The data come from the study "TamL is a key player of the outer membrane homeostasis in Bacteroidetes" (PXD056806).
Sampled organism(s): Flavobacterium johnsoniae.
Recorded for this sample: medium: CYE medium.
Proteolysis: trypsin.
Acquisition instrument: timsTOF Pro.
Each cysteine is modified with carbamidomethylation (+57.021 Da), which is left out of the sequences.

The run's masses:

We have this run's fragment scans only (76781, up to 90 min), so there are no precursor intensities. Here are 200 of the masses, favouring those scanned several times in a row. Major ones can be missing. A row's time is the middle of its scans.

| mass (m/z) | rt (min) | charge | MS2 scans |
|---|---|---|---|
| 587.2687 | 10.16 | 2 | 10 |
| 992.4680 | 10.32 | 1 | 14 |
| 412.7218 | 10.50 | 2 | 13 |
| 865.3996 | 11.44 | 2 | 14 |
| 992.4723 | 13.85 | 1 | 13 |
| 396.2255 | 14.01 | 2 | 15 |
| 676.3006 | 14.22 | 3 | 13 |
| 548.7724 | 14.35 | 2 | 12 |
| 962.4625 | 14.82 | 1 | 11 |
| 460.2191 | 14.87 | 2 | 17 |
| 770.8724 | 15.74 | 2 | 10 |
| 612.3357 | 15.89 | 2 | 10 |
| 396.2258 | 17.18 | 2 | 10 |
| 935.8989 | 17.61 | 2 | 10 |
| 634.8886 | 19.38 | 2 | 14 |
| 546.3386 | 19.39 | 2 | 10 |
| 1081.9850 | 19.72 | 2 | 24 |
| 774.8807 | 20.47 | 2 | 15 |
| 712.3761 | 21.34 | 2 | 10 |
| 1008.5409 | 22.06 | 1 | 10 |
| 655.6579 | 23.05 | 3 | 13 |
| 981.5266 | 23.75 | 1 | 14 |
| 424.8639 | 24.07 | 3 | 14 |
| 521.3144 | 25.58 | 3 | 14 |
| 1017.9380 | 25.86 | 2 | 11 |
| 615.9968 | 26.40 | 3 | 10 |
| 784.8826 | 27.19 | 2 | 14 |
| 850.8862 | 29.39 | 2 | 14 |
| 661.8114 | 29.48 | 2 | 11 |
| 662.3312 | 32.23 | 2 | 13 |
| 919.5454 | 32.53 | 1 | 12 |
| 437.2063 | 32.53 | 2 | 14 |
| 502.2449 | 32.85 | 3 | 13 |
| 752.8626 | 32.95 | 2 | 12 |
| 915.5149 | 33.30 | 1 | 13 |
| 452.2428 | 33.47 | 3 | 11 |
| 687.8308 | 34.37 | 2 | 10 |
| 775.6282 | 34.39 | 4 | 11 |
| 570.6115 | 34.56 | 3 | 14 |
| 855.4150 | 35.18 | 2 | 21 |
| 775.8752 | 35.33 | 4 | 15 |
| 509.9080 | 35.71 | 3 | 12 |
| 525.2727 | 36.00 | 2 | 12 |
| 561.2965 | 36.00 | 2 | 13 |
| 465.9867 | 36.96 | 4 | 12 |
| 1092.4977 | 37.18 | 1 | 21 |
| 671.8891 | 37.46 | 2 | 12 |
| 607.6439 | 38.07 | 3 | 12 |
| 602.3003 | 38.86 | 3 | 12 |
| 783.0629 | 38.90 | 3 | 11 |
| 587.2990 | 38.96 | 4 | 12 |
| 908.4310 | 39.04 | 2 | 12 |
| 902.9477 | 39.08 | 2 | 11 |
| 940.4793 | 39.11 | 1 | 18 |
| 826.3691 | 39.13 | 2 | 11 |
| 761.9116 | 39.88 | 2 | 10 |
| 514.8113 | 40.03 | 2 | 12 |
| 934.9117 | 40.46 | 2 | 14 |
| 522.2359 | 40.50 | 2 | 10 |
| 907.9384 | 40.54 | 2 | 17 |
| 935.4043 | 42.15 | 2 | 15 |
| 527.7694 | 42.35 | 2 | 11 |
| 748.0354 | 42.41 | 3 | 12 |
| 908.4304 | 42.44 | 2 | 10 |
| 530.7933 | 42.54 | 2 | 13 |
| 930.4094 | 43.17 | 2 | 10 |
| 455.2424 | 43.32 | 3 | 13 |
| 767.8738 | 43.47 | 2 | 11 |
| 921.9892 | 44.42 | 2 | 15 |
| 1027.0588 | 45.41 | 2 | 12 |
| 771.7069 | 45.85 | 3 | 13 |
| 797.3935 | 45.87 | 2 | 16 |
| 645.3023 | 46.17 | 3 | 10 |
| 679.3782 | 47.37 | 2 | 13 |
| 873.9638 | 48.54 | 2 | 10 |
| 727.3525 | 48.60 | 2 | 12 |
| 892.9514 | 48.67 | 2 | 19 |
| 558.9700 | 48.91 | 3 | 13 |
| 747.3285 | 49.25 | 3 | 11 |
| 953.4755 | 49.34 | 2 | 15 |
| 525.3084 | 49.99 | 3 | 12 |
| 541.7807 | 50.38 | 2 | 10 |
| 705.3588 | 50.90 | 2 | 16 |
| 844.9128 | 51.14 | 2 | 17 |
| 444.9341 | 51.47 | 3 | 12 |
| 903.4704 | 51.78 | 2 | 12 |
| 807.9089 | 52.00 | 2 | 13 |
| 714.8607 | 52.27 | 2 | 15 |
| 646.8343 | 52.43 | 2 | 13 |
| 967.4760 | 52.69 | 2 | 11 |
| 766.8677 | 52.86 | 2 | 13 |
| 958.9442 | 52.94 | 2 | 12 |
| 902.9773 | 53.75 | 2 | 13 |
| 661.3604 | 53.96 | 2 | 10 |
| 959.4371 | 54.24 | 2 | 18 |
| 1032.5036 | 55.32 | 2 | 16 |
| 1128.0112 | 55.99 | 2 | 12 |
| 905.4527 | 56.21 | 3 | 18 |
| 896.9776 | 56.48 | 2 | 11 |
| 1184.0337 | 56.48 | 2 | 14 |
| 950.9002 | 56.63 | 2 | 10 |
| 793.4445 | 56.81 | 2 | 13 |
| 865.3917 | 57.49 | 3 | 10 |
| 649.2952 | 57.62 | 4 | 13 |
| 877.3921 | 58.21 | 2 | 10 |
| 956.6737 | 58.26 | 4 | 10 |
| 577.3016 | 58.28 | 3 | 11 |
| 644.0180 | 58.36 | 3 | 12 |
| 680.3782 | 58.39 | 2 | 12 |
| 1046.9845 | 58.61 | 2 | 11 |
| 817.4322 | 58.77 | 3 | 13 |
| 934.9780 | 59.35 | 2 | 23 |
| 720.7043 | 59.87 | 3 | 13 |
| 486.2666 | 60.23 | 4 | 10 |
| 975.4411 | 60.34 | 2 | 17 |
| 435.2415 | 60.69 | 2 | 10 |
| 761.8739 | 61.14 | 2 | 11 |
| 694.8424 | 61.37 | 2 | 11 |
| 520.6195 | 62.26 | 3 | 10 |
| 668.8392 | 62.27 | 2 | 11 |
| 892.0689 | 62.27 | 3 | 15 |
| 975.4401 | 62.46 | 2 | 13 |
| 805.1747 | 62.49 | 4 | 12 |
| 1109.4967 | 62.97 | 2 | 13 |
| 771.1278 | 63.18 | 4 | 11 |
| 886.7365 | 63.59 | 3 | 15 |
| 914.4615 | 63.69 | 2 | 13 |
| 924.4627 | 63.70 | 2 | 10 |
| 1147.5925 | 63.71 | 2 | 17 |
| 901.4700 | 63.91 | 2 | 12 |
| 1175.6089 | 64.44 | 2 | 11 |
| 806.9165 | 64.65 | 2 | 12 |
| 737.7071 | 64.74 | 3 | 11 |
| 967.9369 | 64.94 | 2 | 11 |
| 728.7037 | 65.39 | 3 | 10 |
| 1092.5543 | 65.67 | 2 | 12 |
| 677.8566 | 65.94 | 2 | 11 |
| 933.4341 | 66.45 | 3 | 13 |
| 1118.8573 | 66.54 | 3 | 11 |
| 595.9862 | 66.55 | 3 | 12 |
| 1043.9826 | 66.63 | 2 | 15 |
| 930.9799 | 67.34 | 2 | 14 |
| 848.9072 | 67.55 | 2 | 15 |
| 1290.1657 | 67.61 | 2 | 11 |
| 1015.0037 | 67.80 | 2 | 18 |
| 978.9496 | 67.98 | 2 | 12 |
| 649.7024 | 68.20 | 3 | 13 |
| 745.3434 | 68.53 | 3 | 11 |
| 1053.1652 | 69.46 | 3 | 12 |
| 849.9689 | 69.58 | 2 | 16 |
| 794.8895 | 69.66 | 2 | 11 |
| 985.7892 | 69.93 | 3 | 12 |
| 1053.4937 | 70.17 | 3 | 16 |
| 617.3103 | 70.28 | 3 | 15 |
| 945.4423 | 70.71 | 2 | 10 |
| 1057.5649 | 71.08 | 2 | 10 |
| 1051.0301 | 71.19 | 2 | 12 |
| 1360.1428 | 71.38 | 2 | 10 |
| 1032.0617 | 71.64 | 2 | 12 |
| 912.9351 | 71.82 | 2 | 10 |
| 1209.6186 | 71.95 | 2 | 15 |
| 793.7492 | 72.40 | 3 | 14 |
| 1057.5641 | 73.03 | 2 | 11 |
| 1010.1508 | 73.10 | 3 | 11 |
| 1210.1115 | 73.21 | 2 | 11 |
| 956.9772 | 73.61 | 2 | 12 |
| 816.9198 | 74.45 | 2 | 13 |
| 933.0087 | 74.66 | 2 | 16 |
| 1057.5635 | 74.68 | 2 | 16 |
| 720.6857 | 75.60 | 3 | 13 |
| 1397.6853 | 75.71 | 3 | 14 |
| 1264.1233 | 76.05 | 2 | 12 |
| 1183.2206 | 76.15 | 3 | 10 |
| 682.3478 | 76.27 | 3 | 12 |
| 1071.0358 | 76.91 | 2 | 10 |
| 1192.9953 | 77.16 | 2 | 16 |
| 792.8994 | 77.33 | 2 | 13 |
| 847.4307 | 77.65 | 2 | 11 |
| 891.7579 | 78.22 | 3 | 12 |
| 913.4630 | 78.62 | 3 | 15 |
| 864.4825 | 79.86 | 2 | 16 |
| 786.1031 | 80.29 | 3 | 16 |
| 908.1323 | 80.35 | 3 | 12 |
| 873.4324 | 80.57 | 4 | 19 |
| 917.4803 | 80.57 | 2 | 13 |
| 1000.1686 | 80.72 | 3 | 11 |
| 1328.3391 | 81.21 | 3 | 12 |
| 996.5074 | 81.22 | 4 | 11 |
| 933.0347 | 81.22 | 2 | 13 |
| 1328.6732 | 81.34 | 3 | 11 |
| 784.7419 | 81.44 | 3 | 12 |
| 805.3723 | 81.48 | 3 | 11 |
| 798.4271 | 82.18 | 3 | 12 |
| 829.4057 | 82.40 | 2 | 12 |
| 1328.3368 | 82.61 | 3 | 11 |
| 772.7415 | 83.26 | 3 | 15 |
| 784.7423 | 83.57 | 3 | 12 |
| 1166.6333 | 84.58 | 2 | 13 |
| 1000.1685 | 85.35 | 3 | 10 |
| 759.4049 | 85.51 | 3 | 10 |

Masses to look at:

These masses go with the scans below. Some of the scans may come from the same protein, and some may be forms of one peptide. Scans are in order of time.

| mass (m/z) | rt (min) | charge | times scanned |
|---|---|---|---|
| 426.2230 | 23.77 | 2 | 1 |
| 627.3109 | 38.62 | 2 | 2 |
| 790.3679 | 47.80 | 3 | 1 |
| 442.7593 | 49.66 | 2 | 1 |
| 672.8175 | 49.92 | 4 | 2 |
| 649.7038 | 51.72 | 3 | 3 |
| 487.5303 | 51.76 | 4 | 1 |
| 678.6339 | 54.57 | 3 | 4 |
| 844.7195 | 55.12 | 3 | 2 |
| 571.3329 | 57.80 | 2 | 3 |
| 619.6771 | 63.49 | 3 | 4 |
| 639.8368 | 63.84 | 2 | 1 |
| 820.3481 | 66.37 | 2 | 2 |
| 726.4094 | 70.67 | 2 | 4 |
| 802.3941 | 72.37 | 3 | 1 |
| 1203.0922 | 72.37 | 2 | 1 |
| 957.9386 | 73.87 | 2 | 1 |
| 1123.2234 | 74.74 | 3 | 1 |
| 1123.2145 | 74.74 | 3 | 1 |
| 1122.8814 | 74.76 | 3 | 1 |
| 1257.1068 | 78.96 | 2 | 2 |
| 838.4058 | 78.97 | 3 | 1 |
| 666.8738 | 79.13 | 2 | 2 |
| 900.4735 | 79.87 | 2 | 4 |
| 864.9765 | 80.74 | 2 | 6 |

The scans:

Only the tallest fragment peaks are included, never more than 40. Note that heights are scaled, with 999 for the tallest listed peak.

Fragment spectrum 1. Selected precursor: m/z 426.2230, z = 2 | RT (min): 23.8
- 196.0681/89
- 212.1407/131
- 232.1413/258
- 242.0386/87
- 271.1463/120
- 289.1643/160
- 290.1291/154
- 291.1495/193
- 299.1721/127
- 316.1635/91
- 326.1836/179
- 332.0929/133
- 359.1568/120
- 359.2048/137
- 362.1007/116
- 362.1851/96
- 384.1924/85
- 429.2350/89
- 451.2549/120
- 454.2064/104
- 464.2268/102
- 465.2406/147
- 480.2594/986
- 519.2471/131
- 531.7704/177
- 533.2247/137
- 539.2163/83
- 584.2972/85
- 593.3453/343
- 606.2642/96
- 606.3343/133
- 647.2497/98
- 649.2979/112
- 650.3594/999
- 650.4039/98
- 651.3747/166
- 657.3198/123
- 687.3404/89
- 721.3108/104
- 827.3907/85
Peaks accounted for: 650.36 [y6] | 480.26 [y4] | 593.35 [y5] | 232.14 [y2] | 519.25 [b6] | 316.16 [y3-NH3]
Top candidate: GGSGIFTGR (prob. 99%)

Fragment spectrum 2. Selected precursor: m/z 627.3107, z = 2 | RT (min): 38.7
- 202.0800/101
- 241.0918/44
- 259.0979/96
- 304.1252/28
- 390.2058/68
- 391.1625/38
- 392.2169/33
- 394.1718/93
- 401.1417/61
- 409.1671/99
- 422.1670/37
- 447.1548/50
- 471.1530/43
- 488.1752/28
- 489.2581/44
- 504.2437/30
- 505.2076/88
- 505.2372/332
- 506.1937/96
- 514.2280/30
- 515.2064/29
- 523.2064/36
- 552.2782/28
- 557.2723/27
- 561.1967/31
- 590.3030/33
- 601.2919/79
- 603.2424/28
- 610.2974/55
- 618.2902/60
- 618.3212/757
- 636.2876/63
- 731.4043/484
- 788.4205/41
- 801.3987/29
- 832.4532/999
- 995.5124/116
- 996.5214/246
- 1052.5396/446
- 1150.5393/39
Peaks accounted for: 832.45 [y7] | 618.32 [y5] | 731.40 [y6] | 1052.54 [y9] | 505.24 [y4] | 995.51 [y8] | 202.08 [b2] | 506.19 [b5-NH3] | 394.17 [a4] | 505.21 [b5-H2O] | 601.29 [y5-NH3] | 390.21 [y3] | 636.29 [b6] | 618.29 [b6-H2O] | 241.09 [b3-H2O] | 489.26 [y8-H2O(2+)] | 422.17 [b4] | 523.21 [b5]
Top candidate: NSGYTILDNTR (prob. 99%)

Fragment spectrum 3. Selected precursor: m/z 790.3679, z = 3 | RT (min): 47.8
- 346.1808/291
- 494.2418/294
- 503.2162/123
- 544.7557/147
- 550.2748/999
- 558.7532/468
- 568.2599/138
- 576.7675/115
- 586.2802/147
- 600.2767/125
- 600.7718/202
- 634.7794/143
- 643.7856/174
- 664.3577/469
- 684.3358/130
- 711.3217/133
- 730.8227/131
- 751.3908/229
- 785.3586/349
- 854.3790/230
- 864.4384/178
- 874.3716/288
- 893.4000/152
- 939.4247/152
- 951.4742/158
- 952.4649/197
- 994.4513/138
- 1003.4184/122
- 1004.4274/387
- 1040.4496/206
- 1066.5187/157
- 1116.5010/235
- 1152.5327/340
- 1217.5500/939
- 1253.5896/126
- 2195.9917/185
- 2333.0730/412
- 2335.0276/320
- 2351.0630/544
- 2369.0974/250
Peaks accounted for: 550.27 [y5] | 1217.55 [b11] | 558.75 [b10(2+)] | 1152.53 [y11] | 346.18 [y3] | 874.37 [b8] | 2369.10 [parent] | 1116.50 [b10] | 600.77 [b11-NH3(2+)] | 864.44 [y8] | 643.79 [b12-H2O(2+)] | 951.47 [y9] | 568.26 [b5-NH3] | 1253.59 [y12] | 600.28 [b11-H2O(2+)] | 1003.42 [b9] | 576.77 [y11(2+)]
Top candidate: VFHNSSSDELTSNSNSLGFGNR (prob. 90%)

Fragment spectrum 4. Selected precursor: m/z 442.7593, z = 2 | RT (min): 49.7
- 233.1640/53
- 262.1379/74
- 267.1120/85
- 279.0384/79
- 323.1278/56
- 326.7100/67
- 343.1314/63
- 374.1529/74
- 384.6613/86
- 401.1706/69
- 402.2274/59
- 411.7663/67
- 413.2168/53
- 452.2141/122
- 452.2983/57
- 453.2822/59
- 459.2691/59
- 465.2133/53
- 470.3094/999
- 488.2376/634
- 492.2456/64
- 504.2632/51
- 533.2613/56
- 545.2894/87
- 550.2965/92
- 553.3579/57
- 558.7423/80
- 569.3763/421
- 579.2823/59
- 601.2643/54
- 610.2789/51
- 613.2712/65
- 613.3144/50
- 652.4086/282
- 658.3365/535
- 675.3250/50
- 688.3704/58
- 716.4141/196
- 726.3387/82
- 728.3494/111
Peaks accounted for: 488.24 [y4] | 658.34 [y6] | 262.14 [y2] | 374.15 [y3-NH3]
Top candidate: LLGLPEDK (prob. 90%)

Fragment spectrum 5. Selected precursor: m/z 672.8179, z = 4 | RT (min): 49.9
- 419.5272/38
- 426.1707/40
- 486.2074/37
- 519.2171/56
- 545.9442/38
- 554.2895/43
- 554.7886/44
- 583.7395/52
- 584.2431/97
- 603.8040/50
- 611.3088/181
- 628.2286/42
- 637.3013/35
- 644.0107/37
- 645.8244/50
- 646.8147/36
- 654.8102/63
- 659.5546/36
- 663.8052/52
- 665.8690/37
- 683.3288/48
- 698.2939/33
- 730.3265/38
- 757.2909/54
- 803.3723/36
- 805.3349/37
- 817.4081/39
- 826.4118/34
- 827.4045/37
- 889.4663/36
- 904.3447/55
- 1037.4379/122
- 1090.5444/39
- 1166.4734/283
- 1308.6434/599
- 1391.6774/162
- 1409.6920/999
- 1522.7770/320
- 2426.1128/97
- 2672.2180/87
Peaks accounted for: 1409.69 [y13] | 1308.64 [y12] | 1522.78 [y14] | 1166.47 [b10] | 611.31 [y11(2+)] | 1391.68 [y13-H2O] | 1037.44 [b9] | 2426.11 [y22] | 519.22 [b9(2+)] | 583.74 [b10(2+)] | 645.82 [y12-H2O(2+)] | 554.79 [y10(2+) iso1] | 554.29 [y10(2+)] | 426.17 [HNSS internal] | 817.41 [y15-H2O(2+)] | 1090.54 [y10-NH3] | 730.33 [b6-H2O] | 486.21 [FHNS internal] | 889.47 [y8-NH3] | 826.41 [y15(2+)]
Top candidate: YVFHNSSSDELTSNSNSLGFGNRR (prob. 90%)

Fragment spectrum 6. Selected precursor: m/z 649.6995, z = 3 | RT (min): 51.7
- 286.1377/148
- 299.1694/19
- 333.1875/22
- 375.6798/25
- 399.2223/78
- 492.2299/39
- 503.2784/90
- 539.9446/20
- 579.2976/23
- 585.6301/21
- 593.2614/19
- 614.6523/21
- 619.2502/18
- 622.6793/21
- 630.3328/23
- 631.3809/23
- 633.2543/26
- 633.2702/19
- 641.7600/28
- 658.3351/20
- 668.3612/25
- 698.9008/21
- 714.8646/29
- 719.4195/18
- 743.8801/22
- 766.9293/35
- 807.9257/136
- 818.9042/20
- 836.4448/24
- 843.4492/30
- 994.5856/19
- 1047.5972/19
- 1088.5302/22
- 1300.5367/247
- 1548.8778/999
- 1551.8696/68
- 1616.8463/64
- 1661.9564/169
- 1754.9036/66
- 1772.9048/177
Peaks accounted for: 1548.88 [y15] | 1661.96 [y16] | 286.14 [b3] | 503.28 [y5] | 399.22 [b4] | 631.38 [y6] | 994.59 [y9]
Top candidate: GEVLPGATVEIIHKPTGTK (prob. 90%)

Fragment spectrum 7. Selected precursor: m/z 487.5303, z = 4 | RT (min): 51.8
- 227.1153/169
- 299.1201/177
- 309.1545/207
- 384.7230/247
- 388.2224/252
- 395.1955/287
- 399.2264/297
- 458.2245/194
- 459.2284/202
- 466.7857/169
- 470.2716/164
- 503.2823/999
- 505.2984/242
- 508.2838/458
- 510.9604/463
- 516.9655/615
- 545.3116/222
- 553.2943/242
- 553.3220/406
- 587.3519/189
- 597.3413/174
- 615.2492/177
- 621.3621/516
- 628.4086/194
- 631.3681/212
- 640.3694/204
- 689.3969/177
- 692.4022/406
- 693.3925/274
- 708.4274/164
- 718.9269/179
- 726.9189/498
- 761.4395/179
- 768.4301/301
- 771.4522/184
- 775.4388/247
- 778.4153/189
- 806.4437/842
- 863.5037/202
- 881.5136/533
Same neutral mass as scan 6, at another charge and at about the same time. Shared peaks include that scan's b4, y5 and y6.
Peaks accounted for: 503.28 [y5] | 806.44 [b9-H2O] | 516.97 [y15(3+)] | 881.51 [y8] | 553.32 [y10-H2O(2+)] | 768.43 [y7] | 399.23 [b4] | 388.22 [y4-H2O] | 384.72 [y7(2+)] | 553.29 [b6] | 631.37 [y6] | 863.50 [y8-H2O] | 771.45 [b15(2+)] | 689.40 [y13-NH3(2+)]
Top candidate: GEVLPGATVEIIHKPTGTK (prob. 90%)

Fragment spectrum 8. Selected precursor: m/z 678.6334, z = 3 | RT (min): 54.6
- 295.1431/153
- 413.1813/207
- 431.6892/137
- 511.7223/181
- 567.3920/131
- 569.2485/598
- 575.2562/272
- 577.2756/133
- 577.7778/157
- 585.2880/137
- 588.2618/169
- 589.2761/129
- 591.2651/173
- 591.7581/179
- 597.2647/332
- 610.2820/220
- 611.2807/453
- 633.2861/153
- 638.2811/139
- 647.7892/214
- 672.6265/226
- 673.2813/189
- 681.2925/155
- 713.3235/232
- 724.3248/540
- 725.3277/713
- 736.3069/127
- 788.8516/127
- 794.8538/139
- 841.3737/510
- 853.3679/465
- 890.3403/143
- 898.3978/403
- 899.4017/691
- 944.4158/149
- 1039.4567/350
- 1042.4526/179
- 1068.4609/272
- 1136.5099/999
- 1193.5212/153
Peaks accounted for: 1136.51 [y9] | 724.32 [y6] | 841.37 [b7] | 853.37 [y7] | 611.28 [b5] | 898.40 [b8] | 1039.46 [y8] | 597.26 [y10(2+)] | 672.63 [parent-H2O(3+)] | 610.28 [y5] | 647.79 [y11(2+)] | 413.18 [PWE internal] | 591.27 [b10(2+)] | 588.26 [y10-H2O(2+)] | 1193.52 [y10]
Top candidate: DKFGYETGPWENYDANK (prob. 99%)

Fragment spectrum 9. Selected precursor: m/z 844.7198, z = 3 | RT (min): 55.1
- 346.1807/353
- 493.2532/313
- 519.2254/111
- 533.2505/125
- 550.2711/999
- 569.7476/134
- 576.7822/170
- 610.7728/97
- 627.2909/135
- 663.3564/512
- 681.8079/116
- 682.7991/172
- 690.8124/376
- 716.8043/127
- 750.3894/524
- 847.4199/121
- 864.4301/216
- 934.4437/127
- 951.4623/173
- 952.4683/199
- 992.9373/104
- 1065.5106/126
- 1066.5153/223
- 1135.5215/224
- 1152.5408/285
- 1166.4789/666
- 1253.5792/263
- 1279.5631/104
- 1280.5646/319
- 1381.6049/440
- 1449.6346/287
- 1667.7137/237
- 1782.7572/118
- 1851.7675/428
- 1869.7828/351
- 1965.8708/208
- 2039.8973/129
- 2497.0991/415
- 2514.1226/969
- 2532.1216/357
Against scan 5, this peptide measures about 156.10 Da lighter. Recurring here: scan 5's b9(2+) and b10. Shifted by that mass, divided by the ion's charge: that scan's y11(2+) to 533.25 (y10(2+) here), y12 to 1152.54 (y11 here), y13 to 1253.58 (y12 here).
Peaks accounted for: 550.27 [y5] | 1166.48 [b10] | 750.39 [y7] | 663.36 [y6] | 1851.77 [b17-H2O] | 690.81 [b12(2+)] | 346.18 [y3] | 1869.78 [b17] | 493.25 [y4] | 1449.63 [b13-H2O] | 1152.54 [y11] | 1253.58 [y12] | 1135.52 [y21(2+)] | 864.43 [y8] | 1965.87 [b18-NH3] | 952.47 [y9 iso1] | 951.46 [y9] | 576.78 [y11(2+)] | 627.29 [y12(2+)] | 2039.90 [b19] | 934.44 [y9-NH3] | 1065.51 [y10] | 533.25 [y10(2+)] | 847.42 [y8-NH3] | 1782.76 [b16] | 681.81 [b12-H2O(2+)] | 519.23 [b9(2+)] | 1279.56 [b11]
Top candidate: YVFHNSSSDELTSNSNSLGFGNR (prob. 99%)

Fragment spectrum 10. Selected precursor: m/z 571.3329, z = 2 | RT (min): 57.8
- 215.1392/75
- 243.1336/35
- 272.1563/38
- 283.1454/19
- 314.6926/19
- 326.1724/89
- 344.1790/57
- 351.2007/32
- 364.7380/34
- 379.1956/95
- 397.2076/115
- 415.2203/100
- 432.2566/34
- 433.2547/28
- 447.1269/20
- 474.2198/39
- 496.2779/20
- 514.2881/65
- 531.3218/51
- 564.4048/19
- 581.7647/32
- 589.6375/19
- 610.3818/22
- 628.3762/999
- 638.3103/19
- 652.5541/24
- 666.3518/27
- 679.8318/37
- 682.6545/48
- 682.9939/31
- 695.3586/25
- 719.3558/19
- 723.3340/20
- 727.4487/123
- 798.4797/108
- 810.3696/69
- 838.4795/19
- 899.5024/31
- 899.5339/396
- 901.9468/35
Peaks accounted for: 628.38 [y6] | 899.53 [y9] | 727.45 [y7] | 397.21 [b4-H2O] | 798.48 [y8] | 415.22 [b4] | 326.17 [b3-H2O] | 215.14 [a2] | 514.29 [b5] | 344.18 [b3] | 531.32 [y5] | 243.13 [b2] | 432.26 [y4] | 496.28 [b5-H2O] | 314.69 [y6(2+)]
Top candidate: EITAVPVLGSR (prob. 99%)

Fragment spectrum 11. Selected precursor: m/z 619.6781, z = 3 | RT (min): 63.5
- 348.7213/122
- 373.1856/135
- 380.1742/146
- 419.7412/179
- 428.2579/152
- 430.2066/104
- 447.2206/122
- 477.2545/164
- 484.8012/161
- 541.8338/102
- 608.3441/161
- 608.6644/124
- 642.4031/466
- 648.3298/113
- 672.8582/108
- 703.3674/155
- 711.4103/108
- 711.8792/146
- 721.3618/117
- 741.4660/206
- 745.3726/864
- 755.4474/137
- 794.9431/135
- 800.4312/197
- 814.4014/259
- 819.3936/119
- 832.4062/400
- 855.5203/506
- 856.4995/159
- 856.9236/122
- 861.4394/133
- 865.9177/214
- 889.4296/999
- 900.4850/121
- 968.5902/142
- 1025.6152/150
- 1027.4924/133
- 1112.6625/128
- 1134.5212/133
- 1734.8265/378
Peaks accounted for: 889.43 [y9] | 745.37 [y7] | 855.52 [b8] | 642.40 [b6] | 832.41 [y8] | 814.40 [y8-H2O] | 741.47 [b7] | 419.74 [b8-NH3(2+)] | 484.80 [b9(2+)] | 428.26 [b8(2+)] | 1025.62 [b10] | 968.59 [b9] | 373.19 [y7(2+)] | 1112.66 [b11] | 648.33 [y6]
Top candidate: MKGVLLVNLGSPDSPTTK (prob. 90%)

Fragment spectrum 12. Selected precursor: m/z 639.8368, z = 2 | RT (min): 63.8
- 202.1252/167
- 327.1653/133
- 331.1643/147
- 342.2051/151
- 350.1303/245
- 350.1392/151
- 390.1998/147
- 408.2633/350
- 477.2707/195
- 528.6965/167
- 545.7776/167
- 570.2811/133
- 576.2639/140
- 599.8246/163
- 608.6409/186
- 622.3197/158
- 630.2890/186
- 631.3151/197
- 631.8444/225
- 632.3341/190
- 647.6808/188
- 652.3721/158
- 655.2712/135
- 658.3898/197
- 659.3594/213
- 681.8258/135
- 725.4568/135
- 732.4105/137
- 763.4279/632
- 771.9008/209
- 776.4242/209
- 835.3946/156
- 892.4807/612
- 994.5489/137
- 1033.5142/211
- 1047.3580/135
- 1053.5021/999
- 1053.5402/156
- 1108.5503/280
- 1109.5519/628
Peaks accounted for: 763.43 [y6] | 892.48 [y7] | 1108.55 [y9] | 631.32 [parent-NH3(2+)] | 545.78 [y9-H2O(2+)]
Top candidate: GISEEDLQFIK (prob. 90%)

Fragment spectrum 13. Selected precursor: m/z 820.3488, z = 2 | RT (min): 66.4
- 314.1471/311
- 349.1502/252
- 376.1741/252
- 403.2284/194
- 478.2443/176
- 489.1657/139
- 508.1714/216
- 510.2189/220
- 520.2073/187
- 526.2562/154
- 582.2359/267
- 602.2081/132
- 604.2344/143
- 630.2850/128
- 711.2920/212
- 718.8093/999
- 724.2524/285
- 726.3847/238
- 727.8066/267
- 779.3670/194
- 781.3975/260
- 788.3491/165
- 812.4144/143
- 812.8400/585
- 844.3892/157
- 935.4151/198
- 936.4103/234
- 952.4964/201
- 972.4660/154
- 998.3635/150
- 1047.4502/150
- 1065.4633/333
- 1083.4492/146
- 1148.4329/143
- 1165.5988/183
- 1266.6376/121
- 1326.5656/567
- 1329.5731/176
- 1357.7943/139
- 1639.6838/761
Peaks accounted for: 718.81 [y11-H2O(2+)] | 1326.57 [y10] | 314.15 [b3] | 727.81 [y11(2+)] | 936.41 [y7 iso1] | 935.42 [y7] | 520.21 [QFDE internal] | 788.35 [y6] | 526.26 [y4] | 1047.45 [y8-NH3]
Top candidate: NAQFDEFDFSYEK (prob. 90%)

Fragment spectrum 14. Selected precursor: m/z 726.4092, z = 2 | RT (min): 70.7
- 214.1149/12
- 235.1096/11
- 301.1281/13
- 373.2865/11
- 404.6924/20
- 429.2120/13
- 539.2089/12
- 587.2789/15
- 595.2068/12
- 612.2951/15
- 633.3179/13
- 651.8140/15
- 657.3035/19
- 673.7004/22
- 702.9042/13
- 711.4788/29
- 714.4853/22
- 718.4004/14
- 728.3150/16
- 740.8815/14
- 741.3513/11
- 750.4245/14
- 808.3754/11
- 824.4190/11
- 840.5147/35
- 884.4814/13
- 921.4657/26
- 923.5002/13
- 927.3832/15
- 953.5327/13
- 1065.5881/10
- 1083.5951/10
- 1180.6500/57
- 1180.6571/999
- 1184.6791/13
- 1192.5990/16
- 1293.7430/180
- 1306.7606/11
Peaks accounted for: 1180.66 [y11] | 1293.74 [y12] | 840.51 [y7] | 711.48 [y6] | 1192.60 [b12] | 612.30 [b7] | 741.35 [b8] | 373.29 [y3] | 1065.59 [y10-H2O] | 1083.60 [y10]
Top candidate: SALPGGEEPLQILK (prob. 99%)

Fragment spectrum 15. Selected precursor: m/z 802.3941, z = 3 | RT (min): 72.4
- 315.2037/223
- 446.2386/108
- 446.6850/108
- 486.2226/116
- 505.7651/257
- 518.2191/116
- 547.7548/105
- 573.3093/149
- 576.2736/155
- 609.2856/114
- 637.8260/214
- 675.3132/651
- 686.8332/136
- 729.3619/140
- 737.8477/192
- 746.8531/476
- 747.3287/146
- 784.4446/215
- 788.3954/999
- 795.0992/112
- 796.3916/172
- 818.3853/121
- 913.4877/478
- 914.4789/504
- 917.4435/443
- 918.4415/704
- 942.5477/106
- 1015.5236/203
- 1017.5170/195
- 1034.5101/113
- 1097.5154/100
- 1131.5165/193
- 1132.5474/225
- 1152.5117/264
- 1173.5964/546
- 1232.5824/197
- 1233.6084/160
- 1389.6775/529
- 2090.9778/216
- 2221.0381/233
Peaks accounted for: 788.40 [y7] | 675.31 [y6] | 1173.60 [b10] | 1389.68 [b12] | 913.49 [b8] | 746.85 [y13(2+)] | 917.44 [y8] | 505.77 [b9(2+)] | 2221.04 [y19] | 315.20 [y3] | 2090.98 [b18] | 784.44 [b7] | 637.83 [b11(2+)] | 1232.58 [y11] | 1131.52 [y10] | 737.85 [y13-H2O(2+)] | 796.39 [parent-H2O(3+)] | 686.83 [b12-NH3(2+)] | 446.24 [y4]
Top candidate: LAGDKWLEPYTDVEIDNMPAK (prob. 99%)

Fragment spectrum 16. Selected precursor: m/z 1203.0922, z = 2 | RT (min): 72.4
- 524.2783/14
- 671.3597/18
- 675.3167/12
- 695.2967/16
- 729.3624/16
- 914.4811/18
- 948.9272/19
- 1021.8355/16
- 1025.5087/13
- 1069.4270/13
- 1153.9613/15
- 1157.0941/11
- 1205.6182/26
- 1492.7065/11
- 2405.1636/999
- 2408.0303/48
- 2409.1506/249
Peaks accounted for: 2405.16 [parent] | 671.36 [b6] | 675.32 [y6] | 1492.71 [y13]
Top candidate: LAGDKWLEPYTDVEIDNMPAK (prob. 60%); alternatively other (prob. 40%)

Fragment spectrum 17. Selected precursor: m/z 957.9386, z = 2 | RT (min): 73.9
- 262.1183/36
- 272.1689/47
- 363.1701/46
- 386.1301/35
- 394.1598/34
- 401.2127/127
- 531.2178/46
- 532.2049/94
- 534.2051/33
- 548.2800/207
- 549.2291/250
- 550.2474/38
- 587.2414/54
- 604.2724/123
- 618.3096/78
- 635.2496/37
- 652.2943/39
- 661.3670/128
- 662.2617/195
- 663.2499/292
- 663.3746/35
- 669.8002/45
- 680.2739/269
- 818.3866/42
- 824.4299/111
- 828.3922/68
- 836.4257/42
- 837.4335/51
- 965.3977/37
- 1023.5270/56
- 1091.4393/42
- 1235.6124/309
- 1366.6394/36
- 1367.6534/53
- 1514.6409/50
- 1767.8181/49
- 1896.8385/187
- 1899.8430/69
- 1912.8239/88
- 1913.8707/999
Peaks accounted for: 1235.61 [y10] | 663.25 [b6-NH3] | 680.27 [b6] | 549.23 [b5] | 548.28 [y4] | 662.26 [b6-H2O] | 661.37 [y5] | 401.21 [y3] | 824.43 [y6] | 532.20 [b5-NH3] | 618.31 [y10(2+)] | 1023.53 [y8] | 1367.65 [y11 iso1] | 1514.64 [b13] | 1767.82 [y15] | 272.17 [y2] | 363.17 [b3] | 531.22 [b5-H2O] | 818.39 [y14-H2O(2+)] | 1091.44 [b10] | 262.12 [b2] | 1366.64 [y11]
Top candidate: FNTGEMPDAQYLFEPR (prob. 99%)

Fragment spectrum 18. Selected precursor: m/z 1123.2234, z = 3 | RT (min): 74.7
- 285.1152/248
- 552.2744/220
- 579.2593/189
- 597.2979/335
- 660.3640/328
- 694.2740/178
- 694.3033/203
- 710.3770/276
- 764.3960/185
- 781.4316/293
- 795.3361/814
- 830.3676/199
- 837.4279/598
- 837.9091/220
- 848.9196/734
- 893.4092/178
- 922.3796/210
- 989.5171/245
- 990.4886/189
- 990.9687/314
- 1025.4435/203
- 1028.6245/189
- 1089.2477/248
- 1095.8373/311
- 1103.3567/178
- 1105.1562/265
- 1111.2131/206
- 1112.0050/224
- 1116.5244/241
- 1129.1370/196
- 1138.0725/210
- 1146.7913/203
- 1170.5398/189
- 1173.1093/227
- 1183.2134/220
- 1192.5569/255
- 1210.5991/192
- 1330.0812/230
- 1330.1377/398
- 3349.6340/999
Peaks accounted for: 795.34 [y7] | 597.30 [b6] | 781.43 [b8] | 710.38 [b7] | 579.26 [y5] | 990.49 [y18(2+)] | 764.40 [b8-NH3] | 694.27 [y6]
Top candidate: ATNPNVLAYNSTAAGNIPVYQLATQTDTNGMR(cit) (prob. 30%); alternatively ATNPNVLAYNSTAAGNIPVYQLATQTDTN(deam)GMR (prob. 25%); alternatively other (prob. 45%)

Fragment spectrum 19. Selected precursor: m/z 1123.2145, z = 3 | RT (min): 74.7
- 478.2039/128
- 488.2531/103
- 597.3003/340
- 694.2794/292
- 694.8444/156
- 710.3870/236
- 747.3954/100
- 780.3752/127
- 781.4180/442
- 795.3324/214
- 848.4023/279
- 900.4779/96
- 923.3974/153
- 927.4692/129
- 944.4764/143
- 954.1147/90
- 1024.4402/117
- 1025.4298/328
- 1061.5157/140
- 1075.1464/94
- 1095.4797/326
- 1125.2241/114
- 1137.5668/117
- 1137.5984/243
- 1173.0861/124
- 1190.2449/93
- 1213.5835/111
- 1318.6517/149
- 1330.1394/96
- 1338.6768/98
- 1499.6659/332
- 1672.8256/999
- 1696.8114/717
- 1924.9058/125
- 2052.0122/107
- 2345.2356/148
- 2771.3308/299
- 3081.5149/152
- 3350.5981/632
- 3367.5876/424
Peaks accounted for: 1672.83 [b17] | 781.42 [b8] | 597.30 [b6] | 1499.67 [y13] | 1095.48 [y10] | 2771.33 [y26] | 694.28 [y6] | 848.40 [y15(2+)] | 710.39 [b7] | 795.33 [y7] | 923.40 [y8] | 3081.51 [y29] | 944.48 [b9] | 1061.52 [y20(2+)] | 927.47 [b9-NH3] | 478.20 [y4] | 1024.44 [y9] | 488.25 [PVYQ internal]
Top candidate: ATNPNVLAYNSTAAGNIPVYQLATQTDTN(deam)GMR (prob. 85%); alternatively other (prob. 15%)

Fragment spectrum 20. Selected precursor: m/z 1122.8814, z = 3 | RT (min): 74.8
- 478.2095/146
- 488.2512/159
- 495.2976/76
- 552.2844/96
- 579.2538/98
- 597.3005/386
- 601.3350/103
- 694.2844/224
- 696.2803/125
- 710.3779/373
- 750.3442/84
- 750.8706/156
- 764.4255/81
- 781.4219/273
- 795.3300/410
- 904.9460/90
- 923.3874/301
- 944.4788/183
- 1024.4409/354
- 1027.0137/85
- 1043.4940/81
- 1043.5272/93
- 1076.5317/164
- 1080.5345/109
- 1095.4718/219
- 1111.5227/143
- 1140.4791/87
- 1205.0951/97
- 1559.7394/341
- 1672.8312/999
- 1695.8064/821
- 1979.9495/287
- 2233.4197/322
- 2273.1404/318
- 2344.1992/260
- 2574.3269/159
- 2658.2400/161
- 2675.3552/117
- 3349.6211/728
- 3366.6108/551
Against scan 19, this peptide measures about 1.00 Da lighter. The peaks in common include that scan's b6, b7, b8, b9 and b17.
Peaks accounted for: 1672.83 [b17] | 597.30 [b6] | 710.38 [b7] | 1559.74 [b16] | 2273.14 [b22] | 781.42 [b8] | 2344.20 [b23] | 944.48 [b9] | 488.25 [PVYQ internal] | 601.34 [PVYQL internal]
Top candidate: ATNPNVLAYNSTAAGNIPVYQLATQTDTNGMR (prob. 90%)

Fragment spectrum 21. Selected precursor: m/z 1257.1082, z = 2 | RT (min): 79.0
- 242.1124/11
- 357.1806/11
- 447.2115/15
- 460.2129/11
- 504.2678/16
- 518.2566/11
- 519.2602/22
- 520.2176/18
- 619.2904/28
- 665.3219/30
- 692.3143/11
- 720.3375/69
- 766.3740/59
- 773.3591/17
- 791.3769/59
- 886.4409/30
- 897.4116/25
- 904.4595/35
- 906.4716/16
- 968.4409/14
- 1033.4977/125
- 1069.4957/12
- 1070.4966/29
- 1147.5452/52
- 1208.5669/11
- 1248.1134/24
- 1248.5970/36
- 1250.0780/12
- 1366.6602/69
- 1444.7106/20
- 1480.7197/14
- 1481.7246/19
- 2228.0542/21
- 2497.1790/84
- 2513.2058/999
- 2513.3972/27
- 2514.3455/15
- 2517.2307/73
Peaks accounted for: 2513.21 [parent] | 1033.50 [b9] | 1366.66 [y13] | 720.34 [b6] | 766.37 [y7] | 791.38 [b7] | 1147.55 [b10] | 1248.60 [parent-NH3(2+)] | 904.46 [b8] | 665.32 [y6] | 886.44 [b8-H2O] | 619.29 [b5] | 897.41 [y8] | 1248.11 [parent-H2O(2+)] | 2228.05 [y21] | 1444.71 [b13] | 1481.72 [y14 iso1] | 520.22 [WFAD internal] | 773.36 [b7-H2O] | 504.27 [b4] | 447.21 [y4] | 1480.72 [y14] | 968.44 [y9] | 1069.50 [y10] | 518.26 [y5]
Top candidate: VWFADTALENPTVTAMTFANGEK (prob. 99%)

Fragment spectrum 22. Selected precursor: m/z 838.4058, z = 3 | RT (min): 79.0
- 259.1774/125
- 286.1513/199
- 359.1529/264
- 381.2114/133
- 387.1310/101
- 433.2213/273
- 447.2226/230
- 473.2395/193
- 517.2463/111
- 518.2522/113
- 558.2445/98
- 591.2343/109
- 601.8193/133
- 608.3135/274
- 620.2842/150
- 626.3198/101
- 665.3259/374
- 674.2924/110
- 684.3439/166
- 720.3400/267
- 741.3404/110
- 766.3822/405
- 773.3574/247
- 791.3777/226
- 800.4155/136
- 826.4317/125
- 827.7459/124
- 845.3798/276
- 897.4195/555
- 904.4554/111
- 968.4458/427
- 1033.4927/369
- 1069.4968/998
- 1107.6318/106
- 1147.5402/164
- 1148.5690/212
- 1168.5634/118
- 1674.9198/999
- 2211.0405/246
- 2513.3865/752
Same neutral mass as scan 21, at another charge and at about the same time. Recurring here: that scan's b10, y4, y5, y6, y7, y8, y9 and y10.
Peaks accounted for: 1069.50 [y10] | 897.42 [y8] | 968.45 [y9] | 766.38 [y7] | 665.33 [y6] | 1033.49 [b9] | 433.22 [b3] | 720.34 [b6] | 359.15 [ADTA internal] | 773.36 [b7-H2O] | 2211.04 [y21-NH3] | 447.22 [y4] | 791.38 [b7] | 286.15 [b2] | 1147.54 [b10] | 1168.56 [y11] | 518.25 [y5] | 904.46 [b8]
Top candidate: VWFADTALENPTVTAMTFANGEK (prob. 99%)

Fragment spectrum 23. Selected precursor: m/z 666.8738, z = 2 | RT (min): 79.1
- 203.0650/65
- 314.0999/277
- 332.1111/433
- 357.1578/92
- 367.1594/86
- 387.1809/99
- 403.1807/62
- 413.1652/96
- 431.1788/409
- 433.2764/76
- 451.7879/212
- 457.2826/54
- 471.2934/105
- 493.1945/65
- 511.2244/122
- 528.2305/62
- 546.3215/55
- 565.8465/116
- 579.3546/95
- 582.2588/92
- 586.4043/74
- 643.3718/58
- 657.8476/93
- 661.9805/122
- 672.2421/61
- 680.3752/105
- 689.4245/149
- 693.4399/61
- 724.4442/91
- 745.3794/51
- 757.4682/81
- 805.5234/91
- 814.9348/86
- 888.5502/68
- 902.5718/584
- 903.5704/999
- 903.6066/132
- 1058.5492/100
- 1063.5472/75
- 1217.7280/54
Peaks accounted for: nothing assigned
Top candidate: not identified

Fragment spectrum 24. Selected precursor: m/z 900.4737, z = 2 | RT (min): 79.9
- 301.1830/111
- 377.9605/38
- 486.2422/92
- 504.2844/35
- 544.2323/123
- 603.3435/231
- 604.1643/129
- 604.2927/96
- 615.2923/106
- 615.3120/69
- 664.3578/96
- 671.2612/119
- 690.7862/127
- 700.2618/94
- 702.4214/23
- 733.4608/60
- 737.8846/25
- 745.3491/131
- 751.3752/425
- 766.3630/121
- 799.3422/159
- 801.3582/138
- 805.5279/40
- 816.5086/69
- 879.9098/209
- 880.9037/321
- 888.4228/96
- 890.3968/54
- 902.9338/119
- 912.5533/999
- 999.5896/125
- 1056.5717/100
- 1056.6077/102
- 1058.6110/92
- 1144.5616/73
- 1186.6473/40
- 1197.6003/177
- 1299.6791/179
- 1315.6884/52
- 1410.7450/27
Peaks accounted for: 912.55 [y8] | 603.34 [y5] | 1197.60 [b10] | 801.36 [b6] | 999.59 [y9] | 615.29 [b4] | 1056.61 [y10] | 486.24 [b3] | 504.28 [y4] | 702.42 [y6]
Top candidate: IWWEEGSPLVVLSER (prob. 99%)

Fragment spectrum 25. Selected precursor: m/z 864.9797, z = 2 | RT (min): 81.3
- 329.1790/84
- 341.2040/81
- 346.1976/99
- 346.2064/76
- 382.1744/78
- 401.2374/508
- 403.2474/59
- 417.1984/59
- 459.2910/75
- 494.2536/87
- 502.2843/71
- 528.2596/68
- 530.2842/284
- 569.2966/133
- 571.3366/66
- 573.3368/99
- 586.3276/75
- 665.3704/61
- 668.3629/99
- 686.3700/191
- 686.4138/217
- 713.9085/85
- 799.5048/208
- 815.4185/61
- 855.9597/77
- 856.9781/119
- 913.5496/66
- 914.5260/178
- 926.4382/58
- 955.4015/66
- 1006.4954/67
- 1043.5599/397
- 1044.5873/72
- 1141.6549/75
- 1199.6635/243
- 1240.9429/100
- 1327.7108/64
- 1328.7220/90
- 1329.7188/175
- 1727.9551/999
Peaks accounted for: nothing assigned
Top candidate: no peptide assigned
Some peaks fit a peptide that may have been co-isolated: TSLVEGVENILNLQAK, charge 2, m/z 864.48; its peaks: 346.21 [y3] | 401.24 [b4] | 459.29 [y4] | 530.28 [b5] | 573.34 [y5] | 686.37 [b7] | 799.50 [y7] | 815.42 [b8] | 913.55 [y8] | 1141.65 [y10]

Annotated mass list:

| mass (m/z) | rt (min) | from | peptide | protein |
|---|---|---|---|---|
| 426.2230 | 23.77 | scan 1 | GGSGIFTGR | TonB-dependent transporter Oar-like beta-barrel domain-containing protein (A5FD66) |
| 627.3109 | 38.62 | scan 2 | NSGYTILDNTR | TonB-dependent transporter Oar-like beta-barrel domain-containing protein (A5FD66) |
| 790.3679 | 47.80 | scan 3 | VFHNSSSDELTSNSNSLGFGNR | TonB-dependent transporter Oar-like beta-barrel domain-containing protein (A5FD66) |
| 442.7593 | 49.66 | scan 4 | LLGLPEDK | hemH |
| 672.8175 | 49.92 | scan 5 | YVFHNSSSDELTSNSNSLGFGNRR | TonB-dependent transporter Oar-like beta-barrel domain-containing protein (A5FD66) |
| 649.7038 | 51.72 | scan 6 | GEVLPGATVEIIHKPTGTK | TonB-dependent transporter Oar-like beta-barrel domain-containing protein (A5FD66) |
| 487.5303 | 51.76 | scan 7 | GEVLPGATVEIIHKPTGTK | TonB-dependent transporter Oar-like beta-barrel domain-containing protein (A5FD66) |
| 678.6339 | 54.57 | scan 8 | DKFGYETGPWENYDANK | TonB-dependent transporter Oar-like beta-barrel domain-containing protein (A5FD66) |
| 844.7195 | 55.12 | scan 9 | YVFHNSSSDELTSNSNSLGFGNR | TonB-dependent transporter Oar-like beta-barrel domain-containing protein (A5FD66) |
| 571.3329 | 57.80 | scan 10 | EITAVPVLGSR | TonB-dependent transporter Oar-like beta-barrel domain-containing protein (A5FD66) |
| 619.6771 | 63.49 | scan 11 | MKGVLLVNLGSPDSPTTK | hemH |
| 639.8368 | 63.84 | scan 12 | GISEEDLQFIK | histidine kinase (A0A1M5QJ22) |
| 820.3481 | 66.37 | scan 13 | NAQFDEFDFSYEK | Acetolactate synthase (A0A1M5ST43) |
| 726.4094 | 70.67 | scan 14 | SALPGGEEPLQILK | TonB-dependent transporter Oar-like beta-barrel domain-containing protein (A5FD66) |
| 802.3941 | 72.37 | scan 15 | LAGDKWLEPYTDVEIDNMPAK | hemH |
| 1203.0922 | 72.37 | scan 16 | LAGDKWLEPYTDVEIDNMPAK (uncertain) | hemH, if the peptide is right |
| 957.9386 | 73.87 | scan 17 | FNTGEMPDAQYLFEPR | TonB-dependent transporter Oar-like beta-barrel domain-containing protein (A5FD66) |
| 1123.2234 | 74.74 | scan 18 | ATNPNVLAYNSTAAGNIPVYQLATQTDTNGMR(cit) (only a guess) | TonB-dependent transporter Oar-like beta-barrel domain-containing protein (A5FD66), if the peptide is right |
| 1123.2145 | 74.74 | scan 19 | ATNPNVLAYNSTAAGNIPVYQLATQTDTN(deam)GMR | TonB-dependent transporter Oar-like beta-barrel domain-containing protein (A5FD66) |
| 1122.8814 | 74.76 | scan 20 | ATNPNVLAYNSTAAGNIPVYQLATQTDTNGMR | TonB-dependent transporter Oar-like beta-barrel domain-containing protein (A5FD66) |
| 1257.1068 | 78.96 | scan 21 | VWFADTALENPTVTAMTFANGEK | TonB-dependent transporter Oar-like beta-barrel domain-containing protein (A5FD66) |
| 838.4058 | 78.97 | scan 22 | VWFADTALENPTVTAMTFANGEK | TonB-dependent transporter Oar-like beta-barrel domain-containing protein (A5FD66) |
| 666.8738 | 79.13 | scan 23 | unknown | - |
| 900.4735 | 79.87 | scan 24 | IWWEEGSPLVVLSER | hemH |
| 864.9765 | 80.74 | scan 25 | unknown | - |

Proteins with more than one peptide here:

- Scans 1, 2, 3, 5, 6, 7, 8, 9, 10, 14, 17, 19, 20, 21 and 22: 12 peptides of TonB-dependent transporter Oar-like beta-barrel domain-containing protein (Fjoh_3841, A5FD66). These scans cover residues 34-52, 140-150, 340-356, 379-402, 412-422, 566-579, 608-646, 663-671 and 1045-1076 of its 1105 residues. Scan 18 may belong here too.
- Scans 4, 11, 15 and 24: 4 peptides of Ferrochelatase (hemH, A5FLE0). These scans cover residues 1-18, 64-78, 237-244 and 253-273 of its 337 residues. Scan 16 may belong here too.